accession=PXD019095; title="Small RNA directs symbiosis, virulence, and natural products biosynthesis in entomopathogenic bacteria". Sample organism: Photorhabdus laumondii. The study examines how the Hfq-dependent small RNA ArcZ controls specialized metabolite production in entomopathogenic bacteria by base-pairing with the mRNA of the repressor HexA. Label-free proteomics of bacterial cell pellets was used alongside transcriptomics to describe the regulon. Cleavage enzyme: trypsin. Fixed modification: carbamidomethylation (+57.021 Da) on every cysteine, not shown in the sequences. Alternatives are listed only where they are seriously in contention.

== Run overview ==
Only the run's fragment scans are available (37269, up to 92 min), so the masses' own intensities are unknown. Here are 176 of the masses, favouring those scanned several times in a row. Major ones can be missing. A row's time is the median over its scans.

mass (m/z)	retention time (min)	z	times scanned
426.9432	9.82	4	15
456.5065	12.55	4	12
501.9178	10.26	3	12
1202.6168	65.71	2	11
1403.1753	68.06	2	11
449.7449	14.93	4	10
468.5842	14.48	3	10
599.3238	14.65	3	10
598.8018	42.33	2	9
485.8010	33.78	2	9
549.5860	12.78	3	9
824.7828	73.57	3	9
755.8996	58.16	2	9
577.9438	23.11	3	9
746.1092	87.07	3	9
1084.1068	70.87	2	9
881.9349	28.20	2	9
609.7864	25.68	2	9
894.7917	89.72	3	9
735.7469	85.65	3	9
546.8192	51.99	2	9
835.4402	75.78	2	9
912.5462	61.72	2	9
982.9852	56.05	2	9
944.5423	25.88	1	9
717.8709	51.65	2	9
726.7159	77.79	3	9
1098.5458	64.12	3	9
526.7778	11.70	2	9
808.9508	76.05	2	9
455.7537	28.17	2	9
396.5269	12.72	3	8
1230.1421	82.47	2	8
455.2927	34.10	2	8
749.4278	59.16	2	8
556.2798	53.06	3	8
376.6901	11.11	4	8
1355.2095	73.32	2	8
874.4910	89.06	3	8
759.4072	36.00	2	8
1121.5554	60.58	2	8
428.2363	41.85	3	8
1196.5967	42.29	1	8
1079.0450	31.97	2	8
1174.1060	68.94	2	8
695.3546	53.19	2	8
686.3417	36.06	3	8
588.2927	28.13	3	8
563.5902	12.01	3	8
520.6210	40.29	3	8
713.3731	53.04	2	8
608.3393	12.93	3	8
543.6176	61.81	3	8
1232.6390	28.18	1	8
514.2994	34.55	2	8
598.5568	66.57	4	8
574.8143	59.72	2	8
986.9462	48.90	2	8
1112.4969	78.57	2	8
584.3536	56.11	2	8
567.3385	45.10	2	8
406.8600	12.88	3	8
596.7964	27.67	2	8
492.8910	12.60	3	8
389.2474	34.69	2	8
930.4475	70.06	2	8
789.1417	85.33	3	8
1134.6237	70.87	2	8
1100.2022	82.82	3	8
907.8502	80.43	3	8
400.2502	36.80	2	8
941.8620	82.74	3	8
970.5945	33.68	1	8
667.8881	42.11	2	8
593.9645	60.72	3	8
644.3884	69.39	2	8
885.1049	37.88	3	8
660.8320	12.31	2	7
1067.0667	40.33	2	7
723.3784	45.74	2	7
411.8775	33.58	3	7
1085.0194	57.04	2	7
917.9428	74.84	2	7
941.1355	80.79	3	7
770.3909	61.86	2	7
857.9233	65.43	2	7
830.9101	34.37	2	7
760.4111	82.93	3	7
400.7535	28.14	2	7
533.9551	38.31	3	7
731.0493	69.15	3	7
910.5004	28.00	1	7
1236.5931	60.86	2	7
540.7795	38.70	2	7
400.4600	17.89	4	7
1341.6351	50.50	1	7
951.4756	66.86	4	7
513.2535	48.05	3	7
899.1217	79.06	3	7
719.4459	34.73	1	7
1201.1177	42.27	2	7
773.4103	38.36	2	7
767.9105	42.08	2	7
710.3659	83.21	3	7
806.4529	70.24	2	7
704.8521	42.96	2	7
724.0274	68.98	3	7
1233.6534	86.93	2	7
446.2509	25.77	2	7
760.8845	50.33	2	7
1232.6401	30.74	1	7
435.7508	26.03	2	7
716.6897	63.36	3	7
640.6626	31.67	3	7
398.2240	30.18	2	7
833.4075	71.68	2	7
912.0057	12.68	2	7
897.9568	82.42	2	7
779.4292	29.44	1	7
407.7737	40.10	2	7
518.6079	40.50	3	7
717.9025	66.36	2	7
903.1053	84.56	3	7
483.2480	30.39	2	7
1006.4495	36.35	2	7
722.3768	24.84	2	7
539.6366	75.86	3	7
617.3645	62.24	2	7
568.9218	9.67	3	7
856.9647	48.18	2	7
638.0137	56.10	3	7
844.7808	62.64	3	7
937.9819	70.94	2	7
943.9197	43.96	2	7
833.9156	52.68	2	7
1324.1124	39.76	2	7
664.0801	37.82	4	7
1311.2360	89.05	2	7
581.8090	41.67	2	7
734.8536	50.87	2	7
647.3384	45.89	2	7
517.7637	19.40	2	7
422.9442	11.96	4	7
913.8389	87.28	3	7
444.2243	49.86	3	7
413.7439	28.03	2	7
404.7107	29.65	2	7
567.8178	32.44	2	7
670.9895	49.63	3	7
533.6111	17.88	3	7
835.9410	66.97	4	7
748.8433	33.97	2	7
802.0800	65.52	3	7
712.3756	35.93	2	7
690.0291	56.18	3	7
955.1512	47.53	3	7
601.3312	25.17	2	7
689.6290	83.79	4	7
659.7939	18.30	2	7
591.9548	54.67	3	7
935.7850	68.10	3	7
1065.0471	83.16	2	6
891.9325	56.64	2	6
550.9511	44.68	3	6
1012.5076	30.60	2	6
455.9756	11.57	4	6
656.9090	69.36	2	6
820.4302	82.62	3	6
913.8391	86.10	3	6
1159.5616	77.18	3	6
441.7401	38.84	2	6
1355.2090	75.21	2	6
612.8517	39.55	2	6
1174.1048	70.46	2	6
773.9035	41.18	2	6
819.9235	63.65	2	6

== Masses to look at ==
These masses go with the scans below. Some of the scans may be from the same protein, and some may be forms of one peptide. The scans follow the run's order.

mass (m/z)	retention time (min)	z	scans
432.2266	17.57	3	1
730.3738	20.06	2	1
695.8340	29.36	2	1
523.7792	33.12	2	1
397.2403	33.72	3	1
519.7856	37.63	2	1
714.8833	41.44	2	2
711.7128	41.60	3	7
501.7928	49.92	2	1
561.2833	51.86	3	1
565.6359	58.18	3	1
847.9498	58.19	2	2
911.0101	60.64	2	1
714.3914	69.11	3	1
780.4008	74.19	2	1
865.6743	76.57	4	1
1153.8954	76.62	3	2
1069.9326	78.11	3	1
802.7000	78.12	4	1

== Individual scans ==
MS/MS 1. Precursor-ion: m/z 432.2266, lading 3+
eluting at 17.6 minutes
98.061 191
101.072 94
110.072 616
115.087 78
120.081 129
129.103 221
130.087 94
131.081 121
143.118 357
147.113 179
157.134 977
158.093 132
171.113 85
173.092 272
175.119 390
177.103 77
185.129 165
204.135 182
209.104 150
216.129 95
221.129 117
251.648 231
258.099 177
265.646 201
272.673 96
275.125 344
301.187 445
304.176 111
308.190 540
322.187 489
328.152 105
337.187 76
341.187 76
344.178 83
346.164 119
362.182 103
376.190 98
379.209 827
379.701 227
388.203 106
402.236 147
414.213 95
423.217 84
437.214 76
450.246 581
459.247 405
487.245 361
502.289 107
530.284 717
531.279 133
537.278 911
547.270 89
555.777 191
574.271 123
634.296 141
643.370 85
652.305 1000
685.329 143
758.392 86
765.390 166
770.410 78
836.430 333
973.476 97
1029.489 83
Proposed peptide: ALHHAIDSAGFR (confidence 99%)
Assignments:
m/z 110.072: Imm-H
m/z 120.081: Imm-F
m/z 157.134: a2
m/z 158.093: y1-NH3
m/z 175.119: y1
m/z 185.129: b2
m/z 209.104: int(HA)
m/z 265.646: b5^2
m/z 275.125: int(HH)
m/z 304.176: b3-H2O
m/z 322.187: b3
m/z 346.164: int(HHA)
m/z 362.182: y3-NH3
m/z 379.209: y3
m/z 379.701: b7^2
m/z 414.213: b8-H2O^2
m/z 423.217: b8^2
m/z 437.214: int(HAID)
m/z 450.246: y4
m/z 459.247: b4
m/z 487.245: b10^2
m/z 502.289: a5
m/z 530.284: b5
m/z 531.279: b5+i
m/z 537.278: y5
m/z 555.777: y10^2
m/z 634.296: y6-H2O
m/z 643.370: b6
m/z 652.305: y6
m/z 758.392: b7
m/z 765.390: y7
m/z 836.430: y8
m/z 973.476: b10

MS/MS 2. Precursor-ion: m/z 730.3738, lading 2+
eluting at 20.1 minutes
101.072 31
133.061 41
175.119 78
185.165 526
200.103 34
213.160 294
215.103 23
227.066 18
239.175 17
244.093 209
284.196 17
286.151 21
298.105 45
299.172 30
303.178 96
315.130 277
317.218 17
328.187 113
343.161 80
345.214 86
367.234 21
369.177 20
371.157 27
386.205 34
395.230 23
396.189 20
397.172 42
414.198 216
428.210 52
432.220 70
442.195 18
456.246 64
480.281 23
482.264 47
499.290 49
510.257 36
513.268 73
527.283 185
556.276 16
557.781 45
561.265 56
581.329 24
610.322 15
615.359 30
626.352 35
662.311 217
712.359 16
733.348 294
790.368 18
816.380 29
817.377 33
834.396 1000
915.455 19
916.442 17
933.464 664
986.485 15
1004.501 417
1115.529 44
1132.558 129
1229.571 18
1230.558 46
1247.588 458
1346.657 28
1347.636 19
Proposed peptide: IVDQAVTATEEQR (confidence 99%)
Assignments:
m/z 101.072: Imm-Q
m/z 175.119: y1
m/z 185.165: a2
m/z 200.103: int(QA)
m/z 213.160: b2
m/z 215.103: int(VD)
m/z 244.093: int(DQ)
m/z 286.151: y2-NH3
m/z 299.172: int(QAV)
m/z 303.178: y2
m/z 315.130: int(DQA)
m/z 328.187: b3
m/z 343.161: int(VDQ)
m/z 414.198: int(VDQA)
m/z 432.220: y3
m/z 456.246: b4
m/z 499.290: a5
m/z 510.257: b5-NH3
m/z 527.283: b5
m/z 557.781: y10-H2O^2
m/z 561.265: y4
m/z 626.352: b6
m/z 662.311: y5
m/z 733.348: y6
m/z 816.380: y7-H2O
m/z 817.377: y7-NH3
m/z 834.396: y7
m/z 915.455: y8-H2O
m/z 916.442: y8-NH3
m/z 933.464: y8
m/z 986.485: y9-H2O
m/z 1004.501: y9
m/z 1115.529: y10-NH3
m/z 1132.558: y10
m/z 1229.571: y11-H2O
m/z 1230.558: y11-NH3
m/z 1247.588: y11
m/z 1346.657: y12

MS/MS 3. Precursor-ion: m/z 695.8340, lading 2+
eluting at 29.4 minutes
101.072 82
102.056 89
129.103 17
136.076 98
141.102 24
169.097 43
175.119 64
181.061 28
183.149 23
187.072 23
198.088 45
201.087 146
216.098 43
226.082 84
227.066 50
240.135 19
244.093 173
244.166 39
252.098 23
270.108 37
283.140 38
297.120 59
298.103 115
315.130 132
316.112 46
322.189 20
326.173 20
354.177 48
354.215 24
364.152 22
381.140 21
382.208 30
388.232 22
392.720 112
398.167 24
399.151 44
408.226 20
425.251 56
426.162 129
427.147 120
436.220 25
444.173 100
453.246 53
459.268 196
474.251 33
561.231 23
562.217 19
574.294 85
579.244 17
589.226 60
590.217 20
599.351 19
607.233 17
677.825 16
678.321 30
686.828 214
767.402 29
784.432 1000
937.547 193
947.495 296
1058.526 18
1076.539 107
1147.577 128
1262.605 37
Proposed peptide: QDAEYPLDANVR (confidence 99%)
Assignments:
m/z 101.072: a1
m/z 102.056: Imm-E
m/z 136.076: Imm-Y
m/z 175.119: y1
m/z 187.072: int(DA)
m/z 201.087: int(AE)
m/z 216.098: a2
m/z 226.082: b2-H2O
m/z 227.066: b2-NH3
m/z 244.093: b2
m/z 297.120: b3-H2O
m/z 298.103: b3-NH3
m/z 315.130: b3
m/z 316.112: int(DAE)
m/z 326.173: int(PLD)
m/z 364.152: int(AEY)
m/z 388.232: y3
m/z 392.720: y7^2
m/z 426.162: b4-H2O
m/z 427.147: b4-NH3
m/z 444.173: b4
m/z 459.268: y4
m/z 474.251: y8^2
m/z 574.294: y5
m/z 579.244: a5
m/z 589.226: b5-H2O
m/z 607.233: b5
m/z 686.828: p-H2O^2
m/z 767.402: y7-NH3
m/z 784.432: y7
m/z 947.495: y8
m/z 1058.526: y9-H2O
m/z 1076.539: y9
m/z 1147.577: y10
m/z 1262.605: y11
Likely interfering peptide: APANVPIQGGLQPK [z=2] - b2 169.097, b3 240.135, y2 244.166, b4 354.177, b5 453.246, y6 599.351, y9 937.547

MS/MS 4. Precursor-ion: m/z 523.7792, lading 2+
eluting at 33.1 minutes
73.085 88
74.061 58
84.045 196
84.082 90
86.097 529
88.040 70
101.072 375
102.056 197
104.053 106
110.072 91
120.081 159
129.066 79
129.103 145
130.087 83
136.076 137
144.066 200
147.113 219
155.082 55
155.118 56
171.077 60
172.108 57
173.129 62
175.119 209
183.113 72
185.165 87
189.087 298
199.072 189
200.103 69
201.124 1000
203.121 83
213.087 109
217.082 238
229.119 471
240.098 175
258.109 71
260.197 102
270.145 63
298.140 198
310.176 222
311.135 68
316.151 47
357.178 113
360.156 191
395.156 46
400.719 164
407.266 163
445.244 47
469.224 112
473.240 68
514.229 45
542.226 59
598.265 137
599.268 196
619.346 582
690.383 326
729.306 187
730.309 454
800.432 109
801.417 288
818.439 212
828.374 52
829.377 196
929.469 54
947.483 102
Proposed peptide: VEQAPDFLK (confidence 99%)
Assignments:
m/z 84.045: Imm-E-H2O
m/z 84.082: Imm-K-NH3
m/z 86.097: Imm-L/I
m/z 88.040: Imm-D
m/z 101.072: Imm-Q
m/z 102.056: Imm-E
m/z 120.081: Imm-F
m/z 129.103: y1-H2O
m/z 130.087: y1-NH3
m/z 147.113: y1
m/z 172.108: int(QA-CO)
m/z 200.103: int(QA)
m/z 201.124: a2
m/z 213.087: int(PD)
m/z 229.119: b2
m/z 240.098: int(EQ-H2O)
m/z 258.109: int(EQ)
m/z 260.197: y2
m/z 310.176: y5^2
m/z 357.178: b3
m/z 360.156: int(PDF)
m/z 400.719: y7-H2O^2
m/z 407.266: y3
m/z 473.240: int(PDFL)
m/z 619.346: y5
m/z 690.383: y6
m/z 800.432: y7-H2O
m/z 801.417: y7-NH3
m/z 818.439: y7
m/z 929.469: y8-H2O
m/z 947.483: y8

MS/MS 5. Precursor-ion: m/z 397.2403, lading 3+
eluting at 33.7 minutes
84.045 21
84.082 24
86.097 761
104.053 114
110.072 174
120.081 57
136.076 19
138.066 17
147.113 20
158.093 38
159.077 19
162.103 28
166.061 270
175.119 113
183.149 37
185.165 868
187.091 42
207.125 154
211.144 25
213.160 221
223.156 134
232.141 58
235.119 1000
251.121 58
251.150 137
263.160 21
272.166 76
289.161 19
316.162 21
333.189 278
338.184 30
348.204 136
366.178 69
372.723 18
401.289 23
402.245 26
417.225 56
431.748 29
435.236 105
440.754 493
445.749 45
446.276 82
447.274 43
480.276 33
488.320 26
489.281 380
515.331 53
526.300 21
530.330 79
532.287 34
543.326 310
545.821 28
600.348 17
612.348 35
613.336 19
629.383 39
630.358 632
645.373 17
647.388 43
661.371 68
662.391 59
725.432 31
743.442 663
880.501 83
Proposed peptide: VLPHISPLTGR (confidence 99%)
Assignments:
m/z 86.097: Imm-L/I
m/z 110.072: Imm-H
m/z 158.093: y1-NH3
m/z 159.077: int(TG)
m/z 175.119: y1
m/z 183.149: int(LP-CO)
m/z 185.165: a2
m/z 207.125: int(PH-CO)
m/z 211.144: int(LP)
m/z 213.160: b2
m/z 223.156: int(HI-CO)
m/z 232.141: y2
m/z 235.119: int(PH)
m/z 251.150: int(HI)
m/z 263.160: y5-H2O^2
m/z 272.166: y5^2
m/z 316.162: y3-NH3
m/z 333.189: y3
m/z 338.184: int(HIS)
m/z 348.204: int(LPH)
m/z 372.723: b7^2
m/z 431.748: y8-H2O^2
m/z 435.236: int(PHIS)
m/z 440.754: y8^2
m/z 446.276: y4
m/z 447.274: b4
m/z 480.276: y9-H2O^2
m/z 489.281: y9^2
m/z 526.300: y5-NH3
m/z 532.287: int(PHISP)
m/z 543.326: y5
m/z 545.821: y10^2
m/z 612.348: y6-H2O
m/z 613.336: y6-NH3
m/z 629.383: b6-H2O
m/z 630.358: y6
m/z 645.373: int(PHISPL)
m/z 647.388: b6
m/z 725.432: y7-H2O
m/z 743.442: y7
m/z 880.501: y8

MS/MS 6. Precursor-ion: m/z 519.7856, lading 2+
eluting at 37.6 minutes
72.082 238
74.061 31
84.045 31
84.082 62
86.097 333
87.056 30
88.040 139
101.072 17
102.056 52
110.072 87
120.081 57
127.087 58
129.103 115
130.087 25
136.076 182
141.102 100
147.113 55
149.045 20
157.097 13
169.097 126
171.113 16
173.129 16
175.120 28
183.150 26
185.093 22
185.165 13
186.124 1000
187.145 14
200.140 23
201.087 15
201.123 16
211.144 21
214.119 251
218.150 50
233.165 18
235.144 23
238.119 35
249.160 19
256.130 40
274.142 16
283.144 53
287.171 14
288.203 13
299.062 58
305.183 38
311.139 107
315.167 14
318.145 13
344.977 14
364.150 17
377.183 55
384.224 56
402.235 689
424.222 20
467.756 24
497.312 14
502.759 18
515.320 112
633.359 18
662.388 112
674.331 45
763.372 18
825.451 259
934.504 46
Proposed peptide: NVYFIPSAK (confidence 99%)
Assignments:
m/z 72.082: Imm-V
m/z 84.082: Imm-K-NH3
m/z 86.097: Imm-L/I
m/z 87.056: a1
m/z 120.081: Imm-F
m/z 129.103: y1-H2O
m/z 130.087: y1-NH3
m/z 136.076: Imm-Y
m/z 147.113: y1
m/z 157.097: int(PS-CO)
m/z 183.150: int(IP-CO)
m/z 185.093: int(PS)
m/z 186.124: a2
m/z 200.140: y2-H2O
m/z 201.123: y2-NH3
m/z 211.144: int(IP)
m/z 214.119: b2
m/z 218.150: y2
m/z 238.119: int(PSA-H2O)
m/z 249.160: y5-H2O^2
m/z 256.130: int(PSA)
m/z 283.144: int(YF-CO)
m/z 287.171: y3-H2O
m/z 305.183: y3
m/z 311.139: int(YF)
m/z 377.183: b3
m/z 384.224: y4-H2O
m/z 402.235: y4
m/z 424.222: int(YFI)
m/z 497.312: y5-H2O
m/z 515.320: y5
m/z 662.388: y6
m/z 825.451: y7

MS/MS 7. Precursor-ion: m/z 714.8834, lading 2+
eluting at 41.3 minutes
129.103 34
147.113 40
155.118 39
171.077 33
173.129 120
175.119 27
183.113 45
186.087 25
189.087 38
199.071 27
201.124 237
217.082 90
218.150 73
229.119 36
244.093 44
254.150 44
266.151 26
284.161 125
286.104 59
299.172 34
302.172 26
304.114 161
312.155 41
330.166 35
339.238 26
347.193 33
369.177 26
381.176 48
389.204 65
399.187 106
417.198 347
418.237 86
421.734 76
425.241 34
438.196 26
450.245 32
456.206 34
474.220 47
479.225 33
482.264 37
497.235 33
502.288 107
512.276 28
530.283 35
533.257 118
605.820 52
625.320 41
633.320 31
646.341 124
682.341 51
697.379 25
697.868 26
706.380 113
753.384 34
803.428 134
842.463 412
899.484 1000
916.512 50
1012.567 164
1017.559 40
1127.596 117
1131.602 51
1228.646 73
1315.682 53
Proposed peptide: LSTDIGPVIDAEAK (confidence 99%)
Assignments:
m/z 129.103: y1-H2O
m/z 147.113: y1
m/z 171.077: int(ST-H2O)
m/z 173.129: a2
m/z 183.113: b2-H2O
m/z 189.087: int(ST)
m/z 199.071: int(TD-H2O)
m/z 201.124: b2
m/z 217.082: int(TD)
m/z 218.150: y2
m/z 229.119: int(DI)
m/z 254.150: int(GPV)
m/z 284.161: b3-H2O
m/z 286.104: int(STD-H2O)
m/z 302.172: b3
m/z 304.114: int(STD)
m/z 330.166: y3-NH3
m/z 347.193: y3
m/z 389.204: a4
m/z 399.187: b4-H2O
m/z 417.198: b4
m/z 421.734: y8^2
m/z 425.241: int(PVID)
m/z 450.245: y9^2
m/z 502.288: a5
m/z 512.276: b5-H2O
m/z 530.283: b5
m/z 533.257: y5
m/z 605.820: y12-H2O^2
m/z 625.320: int(PVIDAE)
m/z 646.341: y6
m/z 842.463: y8
m/z 899.484: y9
m/z 1012.567: y10
m/z 1127.596: y11
m/z 1228.646: y12
m/z 1315.682: y13
Likely interfering peptide: QGLNTLGIETVER [z=2] - y1 175.119, b2 186.087, b3 299.172, y5 633.320, y7 803.428, y8 916.512, y9 1017.559, y10 1131.602

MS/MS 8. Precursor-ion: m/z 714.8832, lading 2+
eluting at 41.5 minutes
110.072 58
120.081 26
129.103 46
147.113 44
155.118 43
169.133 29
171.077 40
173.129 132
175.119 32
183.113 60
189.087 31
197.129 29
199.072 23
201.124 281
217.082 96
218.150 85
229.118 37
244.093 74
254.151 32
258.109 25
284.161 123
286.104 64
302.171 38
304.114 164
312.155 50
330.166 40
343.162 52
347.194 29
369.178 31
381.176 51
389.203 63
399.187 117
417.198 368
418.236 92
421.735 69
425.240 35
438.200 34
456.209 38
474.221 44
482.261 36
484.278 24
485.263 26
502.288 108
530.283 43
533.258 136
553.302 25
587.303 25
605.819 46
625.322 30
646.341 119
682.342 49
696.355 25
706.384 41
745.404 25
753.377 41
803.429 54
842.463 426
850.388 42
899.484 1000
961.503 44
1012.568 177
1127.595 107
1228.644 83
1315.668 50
Same precursor as scan 7 and at about the same time. Recurring here: scan 7's y6, y8, y8^2, y9, y10, y11, y12 and y13.
Proposed peptide: LSTDIGPVIDAEAK (confidence 99%)
Assignments:
m/z 129.103: y1-H2O
m/z 147.113: y1
m/z 169.133: int(PV-CO)
m/z 171.077: int(ST-H2O)
m/z 173.129: a2
m/z 183.113: b2-H2O
m/z 189.087: int(ST)
m/z 197.129: int(PV)
m/z 199.072: int(TD-H2O)
m/z 201.124: b2
m/z 217.082: int(TD)
m/z 218.150: y2
m/z 229.118: int(DI)
m/z 254.151: int(GPV)
m/z 284.161: b3-H2O
m/z 286.104: int(STD-H2O)
m/z 302.171: b3
m/z 304.114: int(STD)
m/z 330.166: y3-NH3
m/z 347.194: y3
m/z 389.203: a4
m/z 399.187: b4-H2O
m/z 417.198: b4
m/z 421.735: y8^2
m/z 425.240: int(PVID)
m/z 502.288: a5
m/z 530.283: b5
m/z 533.258: y5
m/z 587.303: b6
m/z 605.819: y12-H2O^2
m/z 625.322: int(PVIDAE)
m/z 646.341: y6
m/z 745.404: y7
m/z 842.463: y8
m/z 899.484: y9
m/z 1012.568: y10
m/z 1127.595: y11
m/z 1228.644: y12
m/z 1315.668: y13

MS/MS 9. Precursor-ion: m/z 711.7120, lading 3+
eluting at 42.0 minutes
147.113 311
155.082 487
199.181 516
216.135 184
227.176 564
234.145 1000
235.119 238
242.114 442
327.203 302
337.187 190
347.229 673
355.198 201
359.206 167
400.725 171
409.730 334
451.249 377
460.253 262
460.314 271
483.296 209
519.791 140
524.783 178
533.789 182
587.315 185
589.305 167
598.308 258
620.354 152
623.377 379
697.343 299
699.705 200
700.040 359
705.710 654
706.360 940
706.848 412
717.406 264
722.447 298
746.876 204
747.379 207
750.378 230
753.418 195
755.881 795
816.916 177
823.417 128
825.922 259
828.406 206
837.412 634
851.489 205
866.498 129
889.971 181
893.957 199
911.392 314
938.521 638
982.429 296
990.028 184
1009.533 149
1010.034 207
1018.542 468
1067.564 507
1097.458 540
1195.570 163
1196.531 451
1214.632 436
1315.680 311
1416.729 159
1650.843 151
Proposed peptide: no peptide assigned

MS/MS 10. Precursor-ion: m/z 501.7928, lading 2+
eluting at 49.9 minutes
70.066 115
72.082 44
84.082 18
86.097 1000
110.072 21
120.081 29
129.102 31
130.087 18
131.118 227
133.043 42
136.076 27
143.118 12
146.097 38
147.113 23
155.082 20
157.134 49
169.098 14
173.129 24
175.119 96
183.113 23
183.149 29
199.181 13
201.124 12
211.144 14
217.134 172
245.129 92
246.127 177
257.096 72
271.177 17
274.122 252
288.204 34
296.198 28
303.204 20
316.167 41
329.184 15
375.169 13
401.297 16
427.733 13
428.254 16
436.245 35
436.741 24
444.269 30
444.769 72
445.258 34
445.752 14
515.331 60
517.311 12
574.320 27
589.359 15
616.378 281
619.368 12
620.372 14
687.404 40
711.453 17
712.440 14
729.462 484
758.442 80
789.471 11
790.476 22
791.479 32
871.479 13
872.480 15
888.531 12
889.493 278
Proposed peptide: ICLTNILR (confidence 99%)
Assignments:
m/z 86.097: Imm-L/I
m/z 133.043: Imm-C(cam)
m/z 175.119: y1
m/z 246.127: a2
m/z 271.177: y2-NH3
m/z 274.122: b2
m/z 288.204: y2
m/z 329.184: int(LTN)
m/z 375.169: int(CLT)
m/z 436.245: y7-H2O^2
m/z 436.741: y7-NH3^2
m/z 515.331: y4
m/z 616.378: y5
m/z 711.453: y6-H2O
m/z 712.440: y6-NH3
m/z 729.462: y6
m/z 871.479: y7-H2O
m/z 889.493: y7

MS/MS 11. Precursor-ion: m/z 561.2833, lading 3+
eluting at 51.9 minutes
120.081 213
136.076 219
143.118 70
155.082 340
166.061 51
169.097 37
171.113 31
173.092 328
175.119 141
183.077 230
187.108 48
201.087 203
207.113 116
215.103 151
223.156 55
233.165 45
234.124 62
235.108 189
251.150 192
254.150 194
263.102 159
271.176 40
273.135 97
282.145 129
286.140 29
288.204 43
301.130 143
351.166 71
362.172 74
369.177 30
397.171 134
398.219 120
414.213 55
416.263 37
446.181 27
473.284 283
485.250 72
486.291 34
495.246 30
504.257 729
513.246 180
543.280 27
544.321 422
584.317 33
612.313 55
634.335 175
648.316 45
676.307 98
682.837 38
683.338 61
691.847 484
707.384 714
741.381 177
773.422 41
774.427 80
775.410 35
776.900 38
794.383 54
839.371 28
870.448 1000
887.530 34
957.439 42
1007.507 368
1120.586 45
Proposed peptide: EAVDFLHYYAGQIR (confidence 99%)
Assignments:
m/z 120.081: Imm-F
m/z 136.076: Imm-Y
m/z 143.118: int(AV-CO)
m/z 171.113: int(AV)
m/z 173.092: a2
m/z 175.119: y1
m/z 183.077: b2-H2O
m/z 187.108: int(VD-CO)
m/z 201.087: b2
m/z 207.113: int(YA-CO)
m/z 215.103: int(VD)
m/z 223.156: int(LH-CO)
m/z 235.108: int(YA)
m/z 251.150: int(LH)
m/z 263.102: int(DF)
m/z 271.176: y2-NH3
m/z 273.135: int(HY-CO)
m/z 282.145: b3-H2O
m/z 286.140: int(AVD)
m/z 288.204: y2
m/z 301.130: int(HY)
m/z 362.172: int(VDF)
m/z 397.171: b4-H2O
m/z 398.219: int(FLH)
m/z 414.213: int(LHY)
m/z 416.263: y3
m/z 473.284: y4
m/z 504.257: y8^2
m/z 513.246: int(DFLH)
m/z 544.321: y5
m/z 634.335: y10^2
m/z 682.837: y11-H2O^2
m/z 683.338: y11-NH3^2
m/z 691.847: y11^2
m/z 707.384: y6
m/z 741.381: y12^2
m/z 776.900: y13^2
m/z 794.383: b7-H2O
m/z 870.448: y7
m/z 957.439: b8-H2O
m/z 1007.507: y8
m/z 1120.586: y9

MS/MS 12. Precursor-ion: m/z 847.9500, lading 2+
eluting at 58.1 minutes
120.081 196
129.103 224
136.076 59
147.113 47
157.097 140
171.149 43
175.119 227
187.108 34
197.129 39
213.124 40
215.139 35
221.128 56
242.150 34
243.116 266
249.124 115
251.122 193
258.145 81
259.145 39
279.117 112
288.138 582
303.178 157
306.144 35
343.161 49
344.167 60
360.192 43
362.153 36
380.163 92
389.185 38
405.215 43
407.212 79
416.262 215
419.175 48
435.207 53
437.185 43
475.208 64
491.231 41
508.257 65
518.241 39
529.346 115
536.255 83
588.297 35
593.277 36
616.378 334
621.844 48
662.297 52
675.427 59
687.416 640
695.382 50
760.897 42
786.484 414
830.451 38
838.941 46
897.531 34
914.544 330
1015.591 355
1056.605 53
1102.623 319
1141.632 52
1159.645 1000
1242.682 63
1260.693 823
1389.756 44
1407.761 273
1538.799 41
Proposed peptide: GVMFTGSTQVASLLQR (confidence 99%)
Assignments:
m/z 120.081: Imm-F
m/z 129.103: a2
m/z 157.097: b2
m/z 175.119: y1
m/z 221.128: int(FT-CO)
m/z 242.150: int(LQ)
m/z 249.124: int(FT)
m/z 251.122: int(MF-CO)
m/z 258.145: int(VAS)
m/z 279.117: int(MF)
m/z 288.138: b3
m/z 303.178: y2
m/z 306.144: int(FTG)
m/z 362.153: int(MFT-H2O)
m/z 380.163: int(MFT)
m/z 407.212: a4
m/z 416.262: y3
m/z 435.207: b4
m/z 437.185: int(MFTG)
m/z 508.257: a5
m/z 518.241: b5-H2O
m/z 529.346: y4
m/z 536.255: b5
m/z 593.277: b6
m/z 616.378: y5
m/z 621.844: y12-H2O^2
m/z 662.297: b7-H2O
m/z 687.416: y6
m/z 695.382: y13-H2O^2
m/z 760.897: y14-H2O^2
m/z 786.484: y7
m/z 838.941: p-H2O^2
m/z 914.544: y8
m/z 1015.591: y9
m/z 1102.623: y10
m/z 1141.632: y11-H2O
m/z 1159.645: y11
m/z 1242.682: y12-H2O
m/z 1260.693: y12
m/z 1389.756: y13-H2O
m/z 1407.761: y13
m/z 1538.799: y14

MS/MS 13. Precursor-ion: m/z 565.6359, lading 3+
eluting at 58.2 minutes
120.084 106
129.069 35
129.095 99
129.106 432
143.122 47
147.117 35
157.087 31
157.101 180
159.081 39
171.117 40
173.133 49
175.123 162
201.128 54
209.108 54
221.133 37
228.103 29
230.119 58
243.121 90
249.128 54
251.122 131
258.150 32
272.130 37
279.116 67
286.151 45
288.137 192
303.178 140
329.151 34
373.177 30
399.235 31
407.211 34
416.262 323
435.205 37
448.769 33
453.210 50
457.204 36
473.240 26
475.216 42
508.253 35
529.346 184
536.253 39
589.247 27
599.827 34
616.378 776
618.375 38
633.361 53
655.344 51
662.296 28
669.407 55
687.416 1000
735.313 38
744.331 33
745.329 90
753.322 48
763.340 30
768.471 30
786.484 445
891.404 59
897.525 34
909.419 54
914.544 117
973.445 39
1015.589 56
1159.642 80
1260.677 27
Same neutral mass as scan 12, at another charge and at about the same time. Shared peaks include scan 12's y3, y4, y5, y6, y7, y8, y9 and y11.
Proposed peptide: GVMFTGSTQVASLLQR (confidence 99%)
Assignments:
m/z 143.122: int(VA-CO)
m/z 171.117: int(VA)
m/z 201.128: int(SL)
m/z 221.133: int(FT-CO)
m/z 249.128: int(FT)
m/z 251.122: int(MF-CO)
m/z 258.150: int(VAS)
m/z 279.116: int(MF)
m/z 286.151: y2-NH3
m/z 288.137: b3
m/z 303.178: y2
m/z 399.235: y3-NH3
m/z 407.211: a4
m/z 416.262: y3
m/z 435.205: b4
m/z 448.769: y8-H2O^2
m/z 508.253: a5
m/z 529.346: y4
m/z 536.253: b5
m/z 616.378: y5
m/z 662.296: b7-H2O
m/z 669.407: y6-H2O
m/z 687.416: y6
m/z 763.340: b8-H2O
m/z 768.471: y7-H2O
m/z 786.484: y7
m/z 891.404: b9-H2O
m/z 897.525: y8-NH3
m/z 909.419: b9
m/z 914.544: y8
m/z 1015.589: y9
m/z 1159.642: y11

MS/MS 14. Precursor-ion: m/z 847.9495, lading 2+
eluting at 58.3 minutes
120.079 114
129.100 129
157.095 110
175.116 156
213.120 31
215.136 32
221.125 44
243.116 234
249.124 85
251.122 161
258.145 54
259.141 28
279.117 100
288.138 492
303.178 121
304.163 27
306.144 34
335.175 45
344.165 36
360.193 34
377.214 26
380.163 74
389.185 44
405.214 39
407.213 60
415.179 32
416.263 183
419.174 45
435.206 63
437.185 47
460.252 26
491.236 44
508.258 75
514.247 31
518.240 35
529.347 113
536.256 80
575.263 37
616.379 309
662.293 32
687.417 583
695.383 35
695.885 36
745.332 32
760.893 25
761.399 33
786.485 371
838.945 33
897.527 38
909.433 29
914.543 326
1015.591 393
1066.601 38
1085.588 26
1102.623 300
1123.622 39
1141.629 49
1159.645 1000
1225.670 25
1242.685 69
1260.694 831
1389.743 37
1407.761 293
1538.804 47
Same precursor as scan 12 and at about the same time. Shared peaks include scan 12's y7, y8, y9, y10, y11, y12, y13 and y14.
Proposed peptide: GVMFTGSTQVASLLQR (confidence 99%)
Assignments:
m/z 120.079: Imm-F
m/z 221.125: int(FT-CO)
m/z 249.124: int(FT)
m/z 251.122: int(MF-CO)
m/z 258.145: int(VAS)
m/z 279.117: int(MF)
m/z 288.138: b3
m/z 303.178: y2
m/z 306.144: int(FTG)
m/z 380.163: int(MFT)
m/z 407.213: a4
m/z 416.263: y3
m/z 435.206: b4
m/z 437.185: int(MFTG)
m/z 508.258: a5
m/z 518.240: b5-H2O
m/z 529.347: y4
m/z 536.256: b5
m/z 575.263: b6-H2O
m/z 616.379: y5
m/z 662.293: b7-H2O
m/z 687.417: y6
m/z 695.383: y13-H2O^2
m/z 695.885: y13-H2O^2+i
m/z 760.893: y14-H2O^2
m/z 761.399: y14-NH3^2
m/z 786.485: y7
m/z 838.945: p-H2O^2
m/z 914.543: y8
m/z 1015.591: y9
m/z 1085.588: y10-NH3
m/z 1102.623: y10
m/z 1141.629: y11-H2O
m/z 1159.645: y11
m/z 1242.685: y12-H2O
m/z 1260.694: y12
m/z 1389.743: y13-H2O
m/z 1407.761: y13
m/z 1538.804: y14

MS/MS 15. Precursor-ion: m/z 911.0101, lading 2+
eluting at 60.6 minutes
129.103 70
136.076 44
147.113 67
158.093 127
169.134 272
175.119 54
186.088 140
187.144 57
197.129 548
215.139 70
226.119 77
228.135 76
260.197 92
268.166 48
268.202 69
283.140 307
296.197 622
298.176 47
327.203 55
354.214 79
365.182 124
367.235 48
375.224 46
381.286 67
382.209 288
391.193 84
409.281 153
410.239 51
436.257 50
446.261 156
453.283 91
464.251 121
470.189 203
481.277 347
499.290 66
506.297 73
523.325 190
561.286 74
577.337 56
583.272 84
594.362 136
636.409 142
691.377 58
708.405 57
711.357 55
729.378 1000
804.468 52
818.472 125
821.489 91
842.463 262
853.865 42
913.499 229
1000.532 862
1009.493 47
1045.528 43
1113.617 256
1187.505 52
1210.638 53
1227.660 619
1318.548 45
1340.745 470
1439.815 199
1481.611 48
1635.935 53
Proposed peptide: NAPVVINISALPADADLK (confidence 99%)
Assignments:
m/z 129.103: y1-H2O
m/z 147.113: y1
m/z 158.093: a2
m/z 169.134: int(PV-CO)
m/z 186.088: b2
m/z 197.129: int(PV)
m/z 228.135: int(IN)
m/z 260.197: y2
m/z 268.166: int(APV)
m/z 283.140: b3
m/z 296.197: int(PVV)
m/z 327.203: int(VIN)
m/z 354.214: a4
m/z 365.182: b4-NH3
m/z 367.235: int(APVV)
m/z 375.224: y3
m/z 382.209: b4
m/z 409.281: int(PVVI)
m/z 446.261: y4
m/z 453.283: a5
m/z 464.251: b5-NH3
m/z 470.189: int(PADAD)
m/z 481.277: b5
m/z 523.325: int(PVVIN)
m/z 561.286: y5
m/z 577.337: b6-NH3
m/z 583.272: int(PADADL)
m/z 594.362: b6
m/z 636.409: int(PVVINI)
m/z 691.377: b7-NH3
m/z 708.405: b7
m/z 729.378: y7
m/z 804.468: b8-NH3
m/z 818.472: y16^2
m/z 821.489: b8
m/z 842.463: y8
m/z 913.499: y9
m/z 1000.532: y10
m/z 1113.617: y11
m/z 1210.638: y12-NH3
m/z 1227.660: y12
m/z 1340.745: y13
m/z 1439.815: y14
m/z 1635.935: y16

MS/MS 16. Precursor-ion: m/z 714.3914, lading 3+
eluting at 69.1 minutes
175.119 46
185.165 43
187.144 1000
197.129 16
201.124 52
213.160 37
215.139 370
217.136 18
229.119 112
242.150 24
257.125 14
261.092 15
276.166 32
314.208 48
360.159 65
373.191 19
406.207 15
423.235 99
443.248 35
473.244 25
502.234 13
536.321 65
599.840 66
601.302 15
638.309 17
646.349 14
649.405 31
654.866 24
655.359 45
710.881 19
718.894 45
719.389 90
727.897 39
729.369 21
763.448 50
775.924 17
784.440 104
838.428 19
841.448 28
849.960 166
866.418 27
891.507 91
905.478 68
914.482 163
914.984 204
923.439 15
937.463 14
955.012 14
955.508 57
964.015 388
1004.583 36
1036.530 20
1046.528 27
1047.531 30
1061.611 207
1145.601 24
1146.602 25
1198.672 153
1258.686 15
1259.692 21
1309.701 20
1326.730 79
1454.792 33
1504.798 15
Proposed peptide: TIVEMLQQHGIQNLIFTR (confidence 99%)
Assignments:
m/z 175.119: y1
m/z 185.165: int(IV-CO)
m/z 187.144: a2
m/z 197.129: b2-H2O
m/z 201.124: int(VE-CO)
m/z 213.160: int(IV)
m/z 215.139: b2
m/z 229.119: int(VE)
m/z 242.150: int(LQ)
m/z 257.125: int(QQ)
m/z 261.092: int(EM)
m/z 276.166: y2
m/z 314.208: b3
m/z 360.159: int(VEM)
m/z 373.191: int(MLQ)
m/z 406.207: y3-NH3
m/z 423.235: y3
m/z 443.248: b4
m/z 473.244: int(IVEM)
m/z 502.234: int(EMLQ)
m/z 536.321: y4
m/z 599.840: y10^2
m/z 649.405: y5
m/z 654.866: y11-H2O^2
m/z 655.359: y11-NH3^2
m/z 718.894: y12-H2O^2
m/z 719.389: y12-NH3^2
m/z 727.897: y12^2
m/z 763.448: y6
m/z 775.924: y13-NH3^2
m/z 784.440: y13^2
m/z 841.448: y14-NH3^2
m/z 849.960: y14^2
m/z 891.507: y7
m/z 905.478: y15-H2O^2
m/z 914.482: y15^2
m/z 914.984: y15^2+i
m/z 955.012: y16-H2O^2
m/z 955.508: y16-NH3^2
m/z 964.015: y16^2
m/z 1004.583: y8
m/z 1061.611: y9
m/z 1198.672: y10
m/z 1309.701: y11-NH3
m/z 1326.730: y11
m/z 1454.792: y12

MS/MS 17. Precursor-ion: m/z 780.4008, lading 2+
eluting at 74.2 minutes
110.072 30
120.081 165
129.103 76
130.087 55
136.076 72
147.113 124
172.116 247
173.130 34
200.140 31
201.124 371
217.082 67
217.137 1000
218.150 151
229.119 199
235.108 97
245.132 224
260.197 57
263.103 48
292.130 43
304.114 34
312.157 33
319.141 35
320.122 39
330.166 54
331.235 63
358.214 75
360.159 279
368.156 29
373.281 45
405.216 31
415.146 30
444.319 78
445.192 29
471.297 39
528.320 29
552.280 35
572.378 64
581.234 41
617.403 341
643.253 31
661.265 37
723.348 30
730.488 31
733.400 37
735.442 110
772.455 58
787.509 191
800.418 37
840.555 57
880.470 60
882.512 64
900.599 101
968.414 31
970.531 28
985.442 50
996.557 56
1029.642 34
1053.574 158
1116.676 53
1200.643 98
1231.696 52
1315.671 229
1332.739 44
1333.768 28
Proposed peptide: MIDFGNFYQLIAK (confidence 99%)
Assignments:
m/z 120.081: Imm-F
m/z 129.103: y1-H2O
m/z 130.087: y1-NH3
m/z 136.076: Imm-Y
m/z 147.113: y1
m/z 200.140: y2-H2O
m/z 201.124: y2-NH3
m/z 217.137: a2
m/z 218.150: y2
m/z 235.108: int(DF-CO)
m/z 245.132: b2
m/z 263.103: int(DF)
m/z 292.130: int(YQ)
m/z 319.141: int(FGN)
m/z 320.122: int(DFG)
m/z 331.235: y3
m/z 360.159: b3
m/z 405.216: int(YQL)
m/z 444.319: y4
m/z 552.280: int(FYQL)
m/z 572.378: y5
m/z 661.265: b6-NH3
m/z 735.442: y6
m/z 882.512: y7
m/z 996.557: y8
m/z 1053.574: y9
m/z 1200.643: y10
m/z 1315.671: y11
Likely interfering peptide: DITDSELGIPFLLK [z=2] - b2 229.119, y2 260.197, b3 330.166, y3 373.281, b4 445.192, y5 617.403, y6 730.488, y7 787.509, y8 900.599, y9 1029.642, y10 1116.676, y11 1231.696, y12 1332.739

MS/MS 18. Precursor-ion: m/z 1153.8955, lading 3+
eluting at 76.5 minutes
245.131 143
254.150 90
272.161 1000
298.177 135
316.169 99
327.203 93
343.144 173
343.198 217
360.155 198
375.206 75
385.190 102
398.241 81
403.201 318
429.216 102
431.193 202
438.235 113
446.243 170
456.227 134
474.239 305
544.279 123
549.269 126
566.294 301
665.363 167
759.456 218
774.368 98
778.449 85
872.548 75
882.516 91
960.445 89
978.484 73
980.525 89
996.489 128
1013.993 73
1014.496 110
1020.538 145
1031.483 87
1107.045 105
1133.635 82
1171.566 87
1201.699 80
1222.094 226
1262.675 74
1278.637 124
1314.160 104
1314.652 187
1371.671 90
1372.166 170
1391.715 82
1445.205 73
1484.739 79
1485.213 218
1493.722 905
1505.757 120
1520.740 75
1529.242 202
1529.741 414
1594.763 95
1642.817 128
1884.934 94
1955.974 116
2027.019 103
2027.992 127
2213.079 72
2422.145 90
Proposed peptide: SALMAPFDALTEWAANQHNEELNQLVQQYK (confidence 99%)
Assignments:
m/z 245.131: int(LM)
m/z 254.150: b3-H2O
m/z 272.161: b3
m/z 316.169: int(ALM)
m/z 360.155: int(PFD)
m/z 375.206: a4
m/z 385.190: b4-H2O
m/z 403.201: b4
m/z 431.193: int(APFD)
m/z 438.235: y3
m/z 446.243: a5
m/z 456.227: b5-H2O
m/z 474.239: b5
m/z 544.279: int(PFDAL)
m/z 549.269: y4-NH3
m/z 566.294: y4
m/z 665.363: y5
m/z 778.449: y6
m/z 978.484: y16^2
m/z 1013.993: y17^2
m/z 1014.496: y17^2+i
m/z 1107.045: y18^2
m/z 1133.635: y9
m/z 1171.566: y19^2
m/z 1222.094: y20^2
m/z 1262.675: y10
m/z 1278.637: y21^2
m/z 1314.160: y22^2
m/z 1314.652: y22^2+i
m/z 1371.671: y23^2
m/z 1372.166: y23^2+i
m/z 1391.715: y11
m/z 1445.205: y24^2
m/z 1485.213: y25-NH3^2
m/z 1493.722: y25^2
m/z 1505.757: y12
m/z 1520.740: y26-NH3^2
m/z 1529.242: y26^2
m/z 1529.741: y26^2+i
m/z 1594.763: y27^2
m/z 1642.817: y13
m/z 1884.934: y15
m/z 1955.974: y16
m/z 2027.019: y17
m/z 2027.992: y17+i
m/z 2213.079: y18

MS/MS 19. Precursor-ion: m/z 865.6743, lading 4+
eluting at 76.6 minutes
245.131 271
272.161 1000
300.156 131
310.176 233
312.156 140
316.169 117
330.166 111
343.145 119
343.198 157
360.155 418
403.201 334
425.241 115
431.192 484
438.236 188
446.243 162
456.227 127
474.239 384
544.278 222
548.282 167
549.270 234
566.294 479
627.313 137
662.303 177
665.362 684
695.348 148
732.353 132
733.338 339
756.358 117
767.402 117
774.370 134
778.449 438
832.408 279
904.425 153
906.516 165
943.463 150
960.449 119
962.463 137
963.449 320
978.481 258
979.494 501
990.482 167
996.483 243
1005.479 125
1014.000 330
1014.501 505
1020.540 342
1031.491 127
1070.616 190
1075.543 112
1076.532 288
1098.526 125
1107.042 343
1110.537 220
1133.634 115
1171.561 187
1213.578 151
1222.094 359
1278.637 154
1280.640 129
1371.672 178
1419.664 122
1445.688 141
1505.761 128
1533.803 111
The same neutral mass as scan 18, at another charge and at about the same time. The peaks in common include that scan's y12, y16^2, y17^2, y18^2, y19^2, y20^2, y21^2 and y23^2.
Proposed peptide: SALMAPFDALTEWAANQHNEELNQLVQQYK (confidence 99%)
Assignments:
m/z 245.131: int(LM)
m/z 272.161: b3
m/z 300.156: int(DAL)
m/z 310.176: y2
m/z 316.169: int(ALM)
m/z 360.155: int(PFD)
m/z 403.201: b4
m/z 431.192: int(APFD)
m/z 438.236: y3
m/z 446.243: a5
m/z 456.227: b5-H2O
m/z 474.239: b5
m/z 544.278: int(PFDAL)
m/z 548.282: y13^3
m/z 549.270: y4-NH3
m/z 566.294: y4
m/z 665.362: y5
m/z 778.449: y6
m/z 904.425: b9
m/z 906.516: y7
m/z 978.481: y16^2
m/z 1005.479: y17-NH3^2
m/z 1014.000: y17^2
m/z 1014.501: y17^2+i
m/z 1020.540: y8
m/z 1098.526: y18-NH3^2
m/z 1107.042: y18^2
m/z 1133.634: y9
m/z 1171.561: y19^2
m/z 1213.578: y20-NH3^2
m/z 1222.094: y20^2
m/z 1278.637: y21^2
m/z 1371.672: y23^2
m/z 1505.761: y12

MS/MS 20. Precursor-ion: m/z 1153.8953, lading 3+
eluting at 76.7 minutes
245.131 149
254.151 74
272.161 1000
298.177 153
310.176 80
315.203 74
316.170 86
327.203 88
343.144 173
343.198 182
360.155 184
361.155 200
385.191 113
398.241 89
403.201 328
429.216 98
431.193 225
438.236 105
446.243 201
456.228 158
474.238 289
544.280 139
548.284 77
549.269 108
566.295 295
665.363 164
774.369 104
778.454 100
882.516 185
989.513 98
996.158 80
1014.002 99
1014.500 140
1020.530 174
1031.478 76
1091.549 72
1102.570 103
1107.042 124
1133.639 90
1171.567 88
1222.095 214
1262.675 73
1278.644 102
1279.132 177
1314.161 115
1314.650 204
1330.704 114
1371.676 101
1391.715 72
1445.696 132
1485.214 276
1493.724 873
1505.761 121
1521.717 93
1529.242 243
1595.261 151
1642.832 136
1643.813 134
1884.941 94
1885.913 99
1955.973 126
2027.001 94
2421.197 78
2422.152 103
The same precursor as scan 18 and at about the same time. Recurring here: that scan's y18^2, y19^2, y20^2, y21^2, y22^2, y23^2, y25^2 and y26^2.
Proposed peptide: SALMAPFDALTEWAANQHNEELNQLVQQYK (confidence 99%)
Assignments:
m/z 245.131: int(LM)
m/z 254.151: b3-H2O
m/z 272.161: b3
m/z 310.176: y2
m/z 316.170: int(ALM)
m/z 360.155: int(PFD)
m/z 385.191: b4-H2O
m/z 403.201: b4
m/z 431.193: int(APFD)
m/z 438.236: y3
m/z 446.243: a5
m/z 456.228: b5-H2O
m/z 474.238: b5
m/z 544.280: int(PFDAL)
m/z 548.284: y4-H2O
m/z 549.269: y4-NH3
m/z 566.295: y4
m/z 665.363: y5
m/z 778.454: y6
m/z 1014.002: y17^2
m/z 1014.500: y17^2+i
m/z 1107.042: y18^2
m/z 1133.639: y9
m/z 1171.567: y19^2
m/z 1222.095: y20^2
m/z 1262.675: y10
m/z 1278.644: y21^2
m/z 1279.132: y21^2+i
m/z 1314.161: y22^2
m/z 1314.650: y22^2+i
m/z 1371.676: y23^2
m/z 1391.715: y11
m/z 1485.214: y25-NH3^2
m/z 1493.724: y25^2
m/z 1505.761: y12
m/z 1529.242: y26^2
m/z 1642.832: y13
m/z 1643.813: y13+i
m/z 1884.941: y15
m/z 1885.913: y15+i
m/z 1955.973: y16
m/z 2027.001: y17

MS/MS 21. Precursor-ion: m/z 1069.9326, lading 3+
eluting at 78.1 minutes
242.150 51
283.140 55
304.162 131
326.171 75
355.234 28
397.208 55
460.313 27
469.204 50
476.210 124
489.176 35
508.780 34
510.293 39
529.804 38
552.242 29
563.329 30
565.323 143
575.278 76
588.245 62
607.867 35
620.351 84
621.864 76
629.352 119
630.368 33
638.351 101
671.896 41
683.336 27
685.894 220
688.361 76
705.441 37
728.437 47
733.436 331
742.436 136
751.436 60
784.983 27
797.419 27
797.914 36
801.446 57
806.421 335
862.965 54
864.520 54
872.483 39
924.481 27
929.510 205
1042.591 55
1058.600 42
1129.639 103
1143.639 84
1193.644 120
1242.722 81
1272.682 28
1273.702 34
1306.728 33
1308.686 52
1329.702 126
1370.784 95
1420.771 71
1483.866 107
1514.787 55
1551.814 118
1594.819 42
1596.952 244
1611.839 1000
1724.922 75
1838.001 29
Proposed peptide: ILHQAGIPLDALQLLPGQGETIGALLVGDER (confidence 99%)
Assignments:
m/z 242.150: int(LQ)
m/z 283.140: int(PGQ)
m/z 304.162: y2
m/z 326.171: int(PLD)
m/z 355.234: int(LQL)
m/z 397.208: int(PLDA)
m/z 469.204: int(PGQGE)
m/z 476.210: y4
m/z 510.293: int(PLDAL)
m/z 529.804: b10^2
m/z 563.329: b5
m/z 565.323: b11^2
m/z 575.278: y5
m/z 620.351: b6
m/z 621.864: b12^2
m/z 638.351: int(PLDALQ)
m/z 685.894: b13^2
m/z 688.361: y6
m/z 705.441: a7
m/z 733.436: b7
m/z 742.436: b14^2
m/z 797.419: y16-H2O^2
m/z 797.914: y16-NH3^2
m/z 801.446: y7
m/z 806.421: y16^2
m/z 862.965: y17^2
m/z 872.483: y8
m/z 929.510: y9
m/z 1042.591: y10
m/z 1058.600: b10
m/z 1129.639: b11
m/z 1143.639: y11
m/z 1242.722: b12
m/z 1272.682: y12
m/z 1273.702: y12+i
m/z 1329.702: y13
m/z 1370.784: b13
m/z 1483.866: b14
m/z 1514.787: y15
m/z 1594.819: y16-NH3
m/z 1596.952: b15
m/z 1611.839: y16
m/z 1724.922: y17
m/z 1838.001: y18
Likely interfering peptide: MENNVMNITENEFLSLIK [z=2] - y4 460.313, b4 489.176, b5 588.245, y10 1193.644, y11 1306.728, y12 1420.771, y13 1551.814

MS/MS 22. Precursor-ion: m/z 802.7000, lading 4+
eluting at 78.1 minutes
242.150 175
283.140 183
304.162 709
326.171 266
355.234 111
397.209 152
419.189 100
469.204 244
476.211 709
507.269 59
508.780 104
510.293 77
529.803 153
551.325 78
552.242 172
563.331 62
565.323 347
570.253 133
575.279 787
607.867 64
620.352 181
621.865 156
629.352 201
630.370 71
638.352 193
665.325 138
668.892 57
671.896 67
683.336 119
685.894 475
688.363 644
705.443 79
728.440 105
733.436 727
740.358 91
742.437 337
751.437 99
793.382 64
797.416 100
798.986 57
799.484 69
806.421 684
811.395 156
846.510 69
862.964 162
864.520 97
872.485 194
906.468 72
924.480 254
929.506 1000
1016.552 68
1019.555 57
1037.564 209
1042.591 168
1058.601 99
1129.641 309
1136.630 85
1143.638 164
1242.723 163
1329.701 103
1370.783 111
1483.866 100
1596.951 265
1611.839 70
Same neutral mass as scan 21, at another charge and at about the same time. Shared peaks include scan 21's y8, y9, y10, y11, y13, y16, y16^2 and y17^2.
Proposed peptide: ILHQAGIPLDALQLLPGQGETIGALLVGDER (confidence 99%)
Assignments:
m/z 242.150: int(LQ)
m/z 283.140: int(PGQ)
m/z 304.162: y2
m/z 326.171: int(PLD)
m/z 355.234: int(LQL)
m/z 397.209: int(PLDA)
m/z 419.189: y3
m/z 469.204: int(PGQGE)
m/z 476.211: y4
m/z 510.293: int(PLDAL)
m/z 529.803: b10^2
m/z 563.331: b5
m/z 565.323: b11^2
m/z 570.253: int(PGQGET)
m/z 575.279: y5
m/z 620.352: b6
m/z 621.865: b12^2
m/z 638.352: int(PLDALQ)
m/z 685.894: b13^2
m/z 688.363: y6
m/z 705.443: a7
m/z 733.436: b7
m/z 742.437: b14^2
m/z 797.416: y16-H2O^2
m/z 798.986: b15^2
m/z 799.484: b15^2+i
m/z 806.421: y16^2
m/z 862.964: y17^2
m/z 872.485: y8
m/z 929.506: y9
m/z 1042.591: y10
m/z 1058.601: b10
m/z 1129.641: b11
m/z 1143.638: y11
m/z 1242.723: b12
m/z 1329.701: y13
m/z 1370.783: b13
m/z 1483.866: b14
m/z 1596.951: b15
m/z 1611.839: y16

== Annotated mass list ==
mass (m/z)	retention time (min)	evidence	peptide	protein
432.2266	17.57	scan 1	ALHHAIDSAGFR	minC
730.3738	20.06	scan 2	IVDQAVTATEEQR	cmoB
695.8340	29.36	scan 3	QDAEYPLDANVR	putA
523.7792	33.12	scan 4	VEQAPDFLK	minC
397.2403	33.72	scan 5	VLPHISPLTGR	cmoB
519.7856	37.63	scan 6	NVYFIPSAK	cmoB
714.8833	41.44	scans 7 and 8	LSTDIGPVIDAEAK	putA
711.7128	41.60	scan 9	no label	-
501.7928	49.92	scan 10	ICLTNILR	cmoB
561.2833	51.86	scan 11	EAVDFLHYYAGQIR	putA
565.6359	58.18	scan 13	GVMFTGSTQVASLLQR	putA
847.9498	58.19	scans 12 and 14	GVMFTGSTQVASLLQR	putA
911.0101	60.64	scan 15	NAPVVINISALPADADLK	minC
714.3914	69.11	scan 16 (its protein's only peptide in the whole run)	TIVEMLQQHGIQNLIFTR	tmk (rests on one peptide)
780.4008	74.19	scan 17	MIDFGNFYQLIAK	cmoB
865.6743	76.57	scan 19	SALMAPFDALTEWAANQHNEELNQLVQQYK	putA
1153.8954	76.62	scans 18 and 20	SALMAPFDALTEWAANQHNEELNQLVQQYK	putA
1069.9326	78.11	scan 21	ILHQAGIPLDALQLLPGQGETIGALLVGDER	putA
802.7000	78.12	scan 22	ILHQAGIPLDALQLLPGQGETIGALLVGDER	putA

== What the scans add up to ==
- Scans 1, 4 and 15: 3 peptides of Probable septum site-determining protein MinC (minC, Q7N522). These scans cover residues 36-74 of its 227 residues.
- Scans 2, 5, 6, 10 and 17: 5 peptides of tRNA U34 carboxymethyltransferase (cmoB, Q7N556). These scans cover residues 1-13, 77-84, 114-124, 248-256 and 272-284 of its 323 residues.
- Scans 3, 7, 8, 11, 12, 13, 14, 18, 19, 20, 21 and 22: 6 peptides of Bifunctional protein PutA (putA, A0A6L9JJ78). These scans cover residues 749-762, 821-851, 854-869, 956-969 and 1129-1170 of its 1326 residues.